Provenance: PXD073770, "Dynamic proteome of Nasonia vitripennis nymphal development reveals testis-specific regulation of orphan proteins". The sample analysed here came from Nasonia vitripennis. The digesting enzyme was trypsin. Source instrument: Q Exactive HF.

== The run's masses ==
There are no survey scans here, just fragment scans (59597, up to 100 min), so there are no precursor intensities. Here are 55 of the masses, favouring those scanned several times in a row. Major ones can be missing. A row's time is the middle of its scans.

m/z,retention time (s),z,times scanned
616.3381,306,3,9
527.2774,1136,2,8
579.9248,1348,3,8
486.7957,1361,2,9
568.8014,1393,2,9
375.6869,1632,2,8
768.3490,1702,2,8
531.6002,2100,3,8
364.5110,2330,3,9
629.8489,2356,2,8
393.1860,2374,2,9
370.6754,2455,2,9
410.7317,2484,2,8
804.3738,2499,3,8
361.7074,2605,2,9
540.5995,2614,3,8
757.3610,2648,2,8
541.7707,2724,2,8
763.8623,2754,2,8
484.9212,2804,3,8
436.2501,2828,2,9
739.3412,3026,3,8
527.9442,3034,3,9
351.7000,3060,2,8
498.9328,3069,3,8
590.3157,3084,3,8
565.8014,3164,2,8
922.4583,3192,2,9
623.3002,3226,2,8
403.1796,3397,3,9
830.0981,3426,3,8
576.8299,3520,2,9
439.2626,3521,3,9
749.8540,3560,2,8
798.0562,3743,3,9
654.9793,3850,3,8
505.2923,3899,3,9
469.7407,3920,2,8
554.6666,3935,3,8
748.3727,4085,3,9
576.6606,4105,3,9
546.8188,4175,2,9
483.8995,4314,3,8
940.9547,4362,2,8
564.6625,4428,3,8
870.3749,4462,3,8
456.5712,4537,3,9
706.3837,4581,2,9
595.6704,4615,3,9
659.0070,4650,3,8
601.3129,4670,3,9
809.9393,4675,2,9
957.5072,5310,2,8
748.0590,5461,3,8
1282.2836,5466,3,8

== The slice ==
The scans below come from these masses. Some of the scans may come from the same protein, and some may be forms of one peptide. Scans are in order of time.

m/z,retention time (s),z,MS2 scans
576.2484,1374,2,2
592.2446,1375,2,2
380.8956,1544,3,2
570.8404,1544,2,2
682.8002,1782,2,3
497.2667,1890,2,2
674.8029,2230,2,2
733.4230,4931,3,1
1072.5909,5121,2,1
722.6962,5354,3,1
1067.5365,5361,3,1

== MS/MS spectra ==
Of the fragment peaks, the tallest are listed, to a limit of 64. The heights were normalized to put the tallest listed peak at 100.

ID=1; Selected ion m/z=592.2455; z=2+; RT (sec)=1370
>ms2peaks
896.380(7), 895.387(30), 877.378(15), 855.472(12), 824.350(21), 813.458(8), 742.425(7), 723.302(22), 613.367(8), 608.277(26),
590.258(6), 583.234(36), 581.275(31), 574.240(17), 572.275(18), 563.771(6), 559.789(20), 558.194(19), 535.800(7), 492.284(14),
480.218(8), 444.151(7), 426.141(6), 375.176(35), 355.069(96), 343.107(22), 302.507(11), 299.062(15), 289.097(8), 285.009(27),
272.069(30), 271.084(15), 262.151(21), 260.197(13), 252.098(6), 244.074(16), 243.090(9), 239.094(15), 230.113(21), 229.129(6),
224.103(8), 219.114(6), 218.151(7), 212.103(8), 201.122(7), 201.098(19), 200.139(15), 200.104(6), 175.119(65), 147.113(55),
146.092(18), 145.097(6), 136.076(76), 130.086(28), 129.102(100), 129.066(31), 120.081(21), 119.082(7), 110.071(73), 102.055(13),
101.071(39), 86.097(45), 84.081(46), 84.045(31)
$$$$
Possible sequences:
* QC[+57.0215]ATDQSW[+31.9898]R: very likely
Assigned peaks:
y1: 175.119
y3: 480.218
y4: 608.277
y5: 723.302
y6: 824.350
y7: 895.387
b2: 289.097
y2-H2O: 375.176
y7-H2O: 877.378
b2-H2O: 271.084
b2-NH3: 272.069
b3-NH3: 343.107
b4-NH3: 444.151
b5-H2O: 558.194
a1: 101.071
prec-H2O++: 583.234
imm. Q-NH3: 84.045

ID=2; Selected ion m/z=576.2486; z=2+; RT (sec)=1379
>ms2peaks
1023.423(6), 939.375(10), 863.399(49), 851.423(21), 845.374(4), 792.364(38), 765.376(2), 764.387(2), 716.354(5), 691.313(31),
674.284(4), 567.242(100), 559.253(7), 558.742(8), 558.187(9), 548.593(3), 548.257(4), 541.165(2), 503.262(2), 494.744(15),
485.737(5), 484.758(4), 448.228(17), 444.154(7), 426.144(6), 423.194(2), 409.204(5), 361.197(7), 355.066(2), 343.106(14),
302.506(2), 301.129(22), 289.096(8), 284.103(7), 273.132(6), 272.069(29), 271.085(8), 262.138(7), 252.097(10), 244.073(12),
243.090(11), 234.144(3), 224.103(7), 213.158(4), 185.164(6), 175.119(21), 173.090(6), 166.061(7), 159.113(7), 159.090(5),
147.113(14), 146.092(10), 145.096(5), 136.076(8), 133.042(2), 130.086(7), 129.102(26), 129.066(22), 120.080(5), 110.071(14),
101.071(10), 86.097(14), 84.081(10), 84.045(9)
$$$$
Against scan 1, the neutral mass is about 31.99 Da lighter. The peaks in common include scan 1's b2 and y1. Shifted by that mass: scan 1's y3 to 448.228, y5 to 691.313, y6 to 792.364, y7 to 863.399.
Possible sequences:
* QC[+57.0215]ATDQSWR: near certain
Assigned peaks:
y1: 175.119
y2: 361.197
y3: 448.228
y5: 691.313
y6: 792.364
y7: 863.399
y8: 1023.423
b2: 289.096
y5-NH3: 674.284
y7-H2O++: 423.194
b2-H2O: 271.085
b2-NH3: 272.069
b3-NH3: 343.106
b4-NH3: 444.154
a1: 101.071
prec-H2O++: 567.242
internal AT-CO: 145.096
internal AT: 173.090
imm. Q-NH3: 84.045
imm. C(cam): 133.042
imm. W: 159.090

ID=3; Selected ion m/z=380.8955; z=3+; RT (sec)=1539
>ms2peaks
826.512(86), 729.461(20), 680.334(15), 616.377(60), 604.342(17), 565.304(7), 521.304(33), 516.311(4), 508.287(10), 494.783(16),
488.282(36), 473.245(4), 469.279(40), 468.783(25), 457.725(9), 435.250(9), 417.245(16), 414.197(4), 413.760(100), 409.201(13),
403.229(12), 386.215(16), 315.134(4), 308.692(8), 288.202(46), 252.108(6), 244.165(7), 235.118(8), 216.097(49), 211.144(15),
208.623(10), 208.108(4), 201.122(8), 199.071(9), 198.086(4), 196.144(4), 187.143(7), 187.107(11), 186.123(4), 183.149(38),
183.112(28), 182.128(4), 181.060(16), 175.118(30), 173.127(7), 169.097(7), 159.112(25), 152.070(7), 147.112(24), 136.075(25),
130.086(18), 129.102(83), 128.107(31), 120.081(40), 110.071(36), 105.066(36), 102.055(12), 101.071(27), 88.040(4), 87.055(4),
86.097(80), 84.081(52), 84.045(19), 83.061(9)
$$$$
Possible sequences:
* VSQPIKAELR: near certain
Assigned peaks:
y1: 175.118
y2: 288.202
y3: 417.245
y4: 488.282
y5: 616.377
y5++: 308.692
y6: 729.461
y7: 826.512
y7++: 413.760
y9++: 521.304
b2: 187.107
y8-H2O++: 468.783
y8-NH3++: 469.279
b2-H2O: 169.097
a2: 159.112
internal PI-CO: 183.149
internal SQ-H2O: 198.086
internal PI: 211.144
internal SQ: 216.097
imm. E-H2O: 84.045
imm. K-NH3: 84.081
imm. L/I: 86.097
imm. Q: 101.071
imm. E: 102.055

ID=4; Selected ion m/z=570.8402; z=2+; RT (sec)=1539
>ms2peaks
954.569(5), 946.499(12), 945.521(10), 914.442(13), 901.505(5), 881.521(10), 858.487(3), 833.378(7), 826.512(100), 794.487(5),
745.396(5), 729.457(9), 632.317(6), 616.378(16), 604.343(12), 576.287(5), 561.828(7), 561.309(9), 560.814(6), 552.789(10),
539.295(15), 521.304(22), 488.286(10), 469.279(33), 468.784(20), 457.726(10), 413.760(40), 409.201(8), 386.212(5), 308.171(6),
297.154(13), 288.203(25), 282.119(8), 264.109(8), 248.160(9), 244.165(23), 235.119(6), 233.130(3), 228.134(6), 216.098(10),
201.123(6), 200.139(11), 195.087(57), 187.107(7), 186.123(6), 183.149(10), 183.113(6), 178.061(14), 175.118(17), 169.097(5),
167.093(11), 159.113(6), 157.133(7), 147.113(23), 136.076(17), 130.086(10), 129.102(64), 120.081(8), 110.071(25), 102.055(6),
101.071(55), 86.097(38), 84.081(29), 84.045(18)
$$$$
The same neutral mass as scan 3, in a different charge state and at about the same time. The peaks in common include that scan's y1, y2, y4, y5, y6, y7, y7++ and y9++.
Possible sequences:
* VSQPIKAELR: near certain
Assigned peaks:
y1: 175.118
y2: 288.203
y4: 488.286
y5: 616.378
y6: 729.457
y7: 826.512
y7++: 413.760
y8: 954.569
y9++: 521.304
b2: 187.107
y8-H2O++: 468.784
y8-NH3++: 469.279
b2-H2O: 169.097
b3-H2O: 297.154
a2: 159.113
prec-H2O++: 561.828
imm. E-H2O: 84.045
imm. K-NH3: 84.081
imm. L/I: 86.097
imm. Q: 101.071
imm. E: 102.055

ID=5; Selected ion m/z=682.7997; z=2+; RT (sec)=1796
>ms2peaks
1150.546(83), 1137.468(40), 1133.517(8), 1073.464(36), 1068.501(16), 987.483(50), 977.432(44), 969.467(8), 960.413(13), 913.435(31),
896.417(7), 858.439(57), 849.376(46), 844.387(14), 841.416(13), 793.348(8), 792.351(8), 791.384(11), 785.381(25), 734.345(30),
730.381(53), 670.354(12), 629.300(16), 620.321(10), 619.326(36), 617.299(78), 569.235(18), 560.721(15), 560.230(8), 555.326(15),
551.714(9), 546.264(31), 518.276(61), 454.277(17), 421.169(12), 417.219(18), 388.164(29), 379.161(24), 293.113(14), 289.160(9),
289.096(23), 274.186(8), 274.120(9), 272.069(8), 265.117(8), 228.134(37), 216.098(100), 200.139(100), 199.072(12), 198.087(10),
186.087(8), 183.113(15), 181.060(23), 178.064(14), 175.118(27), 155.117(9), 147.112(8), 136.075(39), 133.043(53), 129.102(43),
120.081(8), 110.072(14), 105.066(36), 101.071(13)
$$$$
Possible sequences:
* NLC[+57.0215]QDDTPM[+15.9949]VR: near certain
Assigned peaks:
y1: 175.118
y2: 274.186
y4: 518.276
y5: 619.326
y6: 734.345
y7: 849.376
y8: 977.432
y9: 1137.468
y9++: 569.235
b2: 228.134
b3: 388.164
y4-CH4SO: 454.277
y5-CH4SO: 555.326
y6-CH4SO: 670.354
y7-CH4SO: 785.381
y8-CH4SO: 913.435
y8-NH3: 960.413
y9-CH4SO: 1073.464
y9-H2O++: 560.230
y9-NH3++: 560.721
a2: 200.139
imm. Q: 101.071
imm. C(cam): 133.043

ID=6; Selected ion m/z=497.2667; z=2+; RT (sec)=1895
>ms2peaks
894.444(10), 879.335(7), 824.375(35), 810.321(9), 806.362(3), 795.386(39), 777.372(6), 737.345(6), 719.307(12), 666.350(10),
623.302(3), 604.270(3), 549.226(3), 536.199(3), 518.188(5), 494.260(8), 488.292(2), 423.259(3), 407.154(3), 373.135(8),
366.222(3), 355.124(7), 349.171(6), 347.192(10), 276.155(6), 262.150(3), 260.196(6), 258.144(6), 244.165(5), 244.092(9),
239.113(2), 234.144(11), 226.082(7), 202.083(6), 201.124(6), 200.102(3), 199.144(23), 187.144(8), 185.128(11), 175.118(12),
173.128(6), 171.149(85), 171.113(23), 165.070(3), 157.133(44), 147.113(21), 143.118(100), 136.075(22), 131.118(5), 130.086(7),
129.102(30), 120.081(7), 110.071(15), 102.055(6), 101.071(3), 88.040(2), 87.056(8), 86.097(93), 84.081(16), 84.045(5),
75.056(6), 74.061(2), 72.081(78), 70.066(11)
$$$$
Possible sequences:
* VVENEYLK: near certain
Assigned peaks:
y1: 147.113
y2: 260.196
y3: 423.259
y5: 666.350
y6: 795.386
y7: 894.444
b2: 199.144
y1-H2O: 129.102
y1-NH3: 130.086
y6-H2O: 777.372
a2: 171.149
internal EN-H2O: 226.082
internal EN: 244.092
internal ENE-H2O: 355.124
internal ENE: 373.135
internal NEY: 407.154
internal ENEY: 536.199
imm. V: 72.081
imm. E-H2O: 84.045
imm. K-NH3: 84.081
imm. L/I: 86.097
imm. N: 87.056
imm. E: 102.055
imm. Y: 136.075
Probable co-eluting peptide: GISNEFAEK (2+, m/z 497.75): b2 171.113, b3 258.144, y2 276.155, y3 347.192, y4 494.260, y5 623.302, y6 737.345, y7 824.375

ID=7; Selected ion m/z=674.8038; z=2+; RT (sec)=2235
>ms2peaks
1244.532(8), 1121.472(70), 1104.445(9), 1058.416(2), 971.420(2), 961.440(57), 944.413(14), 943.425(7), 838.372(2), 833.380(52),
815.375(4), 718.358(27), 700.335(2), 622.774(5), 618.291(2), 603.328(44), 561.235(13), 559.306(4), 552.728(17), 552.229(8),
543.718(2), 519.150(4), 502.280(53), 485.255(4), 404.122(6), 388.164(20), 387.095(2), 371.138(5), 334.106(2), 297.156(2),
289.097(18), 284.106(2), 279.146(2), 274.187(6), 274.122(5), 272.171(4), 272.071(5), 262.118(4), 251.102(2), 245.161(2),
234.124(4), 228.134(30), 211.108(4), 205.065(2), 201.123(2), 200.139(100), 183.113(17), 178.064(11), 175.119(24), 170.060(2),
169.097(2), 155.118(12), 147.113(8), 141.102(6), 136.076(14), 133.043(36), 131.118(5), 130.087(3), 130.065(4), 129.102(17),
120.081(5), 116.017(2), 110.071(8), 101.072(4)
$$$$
Compared with scan 5, this peptide measures about 15.99 Da lighter. Recurring here: that scan's b2, b3, y1 and y2. Shifted by that mass: scan 5's y4 to 502.280, y5 to 603.328, y6 to 718.358, y7 to 833.380, y8 to 961.440.
Possible sequences:
* NLC[+57.0215]QDDTPMVR: near certain
Assigned peaks:
y1: 175.119
y2: 274.187
y4: 502.280
y5: 603.328
y6: 718.358
y7: 833.380
y8: 961.440
y9: 1121.472
y9++: 561.235
b2: 228.134
b3: 388.164
y4-NH3: 485.255
y7-H2O: 815.375
y8-H2O: 943.425
y8-NH3: 944.413
y9-NH3: 1104.445
y9-H2O++: 552.229
y9-NH3++: 552.728
b2-NH3: 211.108
b3-NH3: 371.138
a2: 200.139
internal LC[+57.0215]: 274.122
internal C[+57.0215]Q: 289.097
internal C[+57.0215]QD: 404.122
internal C[+57.0215]QDD: 519.150
imm. Q: 101.072
imm. C(cam): 133.043

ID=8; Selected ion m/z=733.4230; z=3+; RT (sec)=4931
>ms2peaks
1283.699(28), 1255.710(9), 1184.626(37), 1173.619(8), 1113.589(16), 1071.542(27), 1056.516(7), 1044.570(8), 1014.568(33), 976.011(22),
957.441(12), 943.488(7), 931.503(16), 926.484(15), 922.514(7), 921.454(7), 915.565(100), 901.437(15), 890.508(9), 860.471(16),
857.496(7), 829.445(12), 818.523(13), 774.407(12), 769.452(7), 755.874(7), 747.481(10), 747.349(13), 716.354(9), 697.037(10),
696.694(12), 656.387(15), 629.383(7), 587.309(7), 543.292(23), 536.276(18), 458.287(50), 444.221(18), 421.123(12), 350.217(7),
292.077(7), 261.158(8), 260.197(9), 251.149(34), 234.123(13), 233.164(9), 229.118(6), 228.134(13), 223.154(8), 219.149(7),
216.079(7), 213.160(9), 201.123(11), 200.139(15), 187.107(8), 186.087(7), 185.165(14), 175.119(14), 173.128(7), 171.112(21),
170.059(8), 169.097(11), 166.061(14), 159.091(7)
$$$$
Possible sequences:
* AVGQEITRTDLVPAFQVLLK: very likely
Assigned peaks:
y2: 260.197
y6: 747.481
y8: 915.565
y8++: 458.287
y18++: 1014.568
b2: 171.112
b3: 228.134
b10: 1071.542
b10++: 536.276
b11: 1184.626
b12: 1283.699
a3: 200.139
internal PA: 169.097
internal LV-CO: 185.165
internal GQ: 186.087
internal DL-CO: 201.123
internal LV: 213.160
internal DL: 229.118
internal PAFQ: 444.221
internal PAFQV: 543.292

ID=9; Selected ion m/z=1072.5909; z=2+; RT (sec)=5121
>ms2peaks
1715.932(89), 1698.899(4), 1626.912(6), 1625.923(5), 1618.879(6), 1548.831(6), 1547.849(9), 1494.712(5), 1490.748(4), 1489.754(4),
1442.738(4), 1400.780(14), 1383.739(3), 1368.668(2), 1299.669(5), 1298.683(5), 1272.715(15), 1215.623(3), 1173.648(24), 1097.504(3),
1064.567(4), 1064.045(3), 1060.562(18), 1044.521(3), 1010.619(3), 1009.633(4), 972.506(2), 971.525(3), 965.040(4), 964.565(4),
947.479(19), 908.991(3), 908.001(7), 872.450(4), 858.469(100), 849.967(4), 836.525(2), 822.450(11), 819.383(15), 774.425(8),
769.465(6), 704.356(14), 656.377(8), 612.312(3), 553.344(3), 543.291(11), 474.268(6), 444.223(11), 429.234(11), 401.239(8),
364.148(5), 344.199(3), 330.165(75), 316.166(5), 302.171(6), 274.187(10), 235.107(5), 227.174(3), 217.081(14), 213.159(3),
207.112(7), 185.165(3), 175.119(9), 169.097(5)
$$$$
Possible sequences:
* TDLVPAFQVLLKDTEAEVR: very likely
Assigned peaks:
y1: 175.119
y2: 274.187
y4: 474.268
y6: 704.356
y7: 819.383
y8: 947.479
y9: 1060.562
y10: 1173.648
y11: 1272.715
y12: 1400.780
y13: 1547.849
y13++: 774.425
y14: 1618.879
y15: 1715.932
y15++: 858.469
y16++: 908.001
b2: 217.081
b3: 330.165
b4: 429.234
b8: 872.450
b9: 971.525
y12-NH3: 1383.739
y15-NH3: 1698.899
a3: 302.171
a4: 401.239
internal PA: 169.097
internal LV-CO: 185.165
internal LV: 213.159
internal LL: 227.174
internal PAF: 316.166
internal PAFQ: 444.223
internal PAFQV: 543.291
internal PAFQVL: 656.377

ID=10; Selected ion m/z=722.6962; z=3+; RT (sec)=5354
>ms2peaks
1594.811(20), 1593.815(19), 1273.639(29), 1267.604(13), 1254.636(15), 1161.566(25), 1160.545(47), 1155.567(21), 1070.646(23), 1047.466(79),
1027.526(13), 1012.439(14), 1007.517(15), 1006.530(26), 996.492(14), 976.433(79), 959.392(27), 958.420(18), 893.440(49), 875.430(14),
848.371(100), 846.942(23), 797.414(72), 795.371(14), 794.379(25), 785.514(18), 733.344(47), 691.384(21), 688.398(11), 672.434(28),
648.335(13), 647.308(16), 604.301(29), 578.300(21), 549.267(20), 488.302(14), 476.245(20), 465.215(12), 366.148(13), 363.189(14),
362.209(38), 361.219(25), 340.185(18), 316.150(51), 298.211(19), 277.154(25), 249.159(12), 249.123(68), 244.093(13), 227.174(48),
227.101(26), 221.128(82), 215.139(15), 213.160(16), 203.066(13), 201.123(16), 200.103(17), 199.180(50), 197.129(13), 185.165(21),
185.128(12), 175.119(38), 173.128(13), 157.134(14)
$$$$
Possible sequences:
* SDLIAM[+15.9949]FVILAQDEQDSVR: near certain
Assigned peaks:
y1: 175.119
y3: 361.219
y4: 476.245
y5: 604.301
y6: 733.344
y7: 848.371
y8: 976.433
y9: 1047.466
y10: 1160.545
y11: 1273.639
b2: 203.066
b3: 316.150
b6: 647.308
b7: 794.379
b8: 893.440
b9: 1006.530
y8-H2O: 958.420
y8-NH3: 959.392
b8-H2O: 875.430
internal IA-CO: 157.134
internal IA: 185.128
internal VI-CO: 185.165
internal LI-CO: 199.180
internal AQ: 200.103
internal VI: 213.160
internal LI: 227.174
internal QD: 244.093
internal LIA: 298.211
internal AM[+15.9949]F: 366.148
internal AM[+15.9949]FV: 465.215
Probable co-eluting peptide: TFLIVPELVQELHVWTDK (3+, m/z 723.07): b2 249.123, b3 362.209, y3 363.189, y4 549.267, y5 648.335, y8 1027.526, y13 1593.815

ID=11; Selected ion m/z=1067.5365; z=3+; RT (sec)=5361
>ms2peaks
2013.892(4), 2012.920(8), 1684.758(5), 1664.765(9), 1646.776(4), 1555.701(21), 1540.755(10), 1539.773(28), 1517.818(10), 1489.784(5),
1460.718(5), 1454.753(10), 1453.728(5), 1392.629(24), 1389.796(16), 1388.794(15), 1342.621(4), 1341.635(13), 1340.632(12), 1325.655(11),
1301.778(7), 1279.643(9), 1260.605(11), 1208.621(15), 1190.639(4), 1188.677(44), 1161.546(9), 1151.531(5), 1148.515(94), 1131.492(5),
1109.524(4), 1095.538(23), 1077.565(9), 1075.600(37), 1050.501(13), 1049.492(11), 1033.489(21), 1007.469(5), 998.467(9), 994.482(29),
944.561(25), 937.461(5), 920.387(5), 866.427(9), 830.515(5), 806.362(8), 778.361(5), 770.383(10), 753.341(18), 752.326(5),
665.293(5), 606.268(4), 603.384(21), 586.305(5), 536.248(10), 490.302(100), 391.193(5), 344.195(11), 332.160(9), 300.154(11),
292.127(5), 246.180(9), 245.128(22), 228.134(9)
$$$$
Possible sequences:
* VRDFC[+57.0215]QNLDPFYQESIIMNNILPFVK: near certain
Assigned peaks:
y2: 246.180
y4: 490.302
y5: 603.384
y7: 830.515
y8: 944.561
y9: 1075.600
y10: 1188.677
y11: 1301.778
y12: 1388.794
y13: 1517.818
b6: 806.362
b7: 920.387
b8: 1033.489
b9: 1148.515
b11: 1392.629
b12: 1555.701
b12++: 778.361
b16: 2012.920
b9-NH3: 1131.492
b16-NH3++: 998.467
internal NL: 228.134
internal PF: 245.128
internal YQ: 292.127
internal PFV: 344.195
internal PFYQ: 536.248
internal PFYQE: 665.293
internal PFYQES: 752.326
y12 isotope: 1389.796

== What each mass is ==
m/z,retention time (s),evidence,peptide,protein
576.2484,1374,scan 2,QC[+57.0215]ATDQSWR,Protein phosphatase PP2A regulatory subunit A (A0A7M7G1J9)
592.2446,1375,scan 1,QC[+57.0215]ATDQSW[+31.9898]R,Protein phosphatase PP2A regulatory subunit A (A0A7M7G1J9)
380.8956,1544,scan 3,VSQPIKAELR,Protein phosphatase PP2A regulatory subunit A (A0A7M7G1J9)
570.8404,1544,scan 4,VSQPIKAELR,Protein phosphatase PP2A regulatory subunit A (A0A7M7G1J9)
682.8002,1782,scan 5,NLC[+57.0215]QDDTPM[+15.9949]VR,Protein phosphatase PP2A regulatory subunit A (A0A7M7G1J9)
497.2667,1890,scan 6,VVENEYLK,Protein phosphatase PP2A regulatory subunit A (A0A7M7G1J9)
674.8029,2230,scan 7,NLC[+57.0215]QDDTPMVR,Protein phosphatase PP2A regulatory subunit A (A0A7M7G1J9)
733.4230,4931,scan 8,AVGQEITRTDLVPAFQVLLK,Protein phosphatase PP2A regulatory subunit A (A0A7M7G1J9)
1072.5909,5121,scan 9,TDLVPAFQVLLKDTEAEVR,Protein phosphatase PP2A regulatory subunit A (A0A7M7G1J9)
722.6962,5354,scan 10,SDLIAM[+15.9949]FVILAQDEQDSVR,Protein phosphatase PP2A regulatory subunit A (A0A7M7G1J9)
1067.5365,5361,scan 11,VRDFC[+57.0215]QNLDPFYQESIIMNNILPFVK,Protein phosphatase PP2A regulatory subunit A (A0A7M7G1J9)

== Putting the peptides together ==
- Scans 1, 2, 3, 4, 5, 6, 7, 8, 9, 10 and 11: 8 peptides of Protein phosphatase PP2A regulatory subunit A (100117468, A0A7M7G1J9). These scans cover residues 160-169, 174-184, 197-223, 252-260, 275-301 and 308-333 of its 590 residues.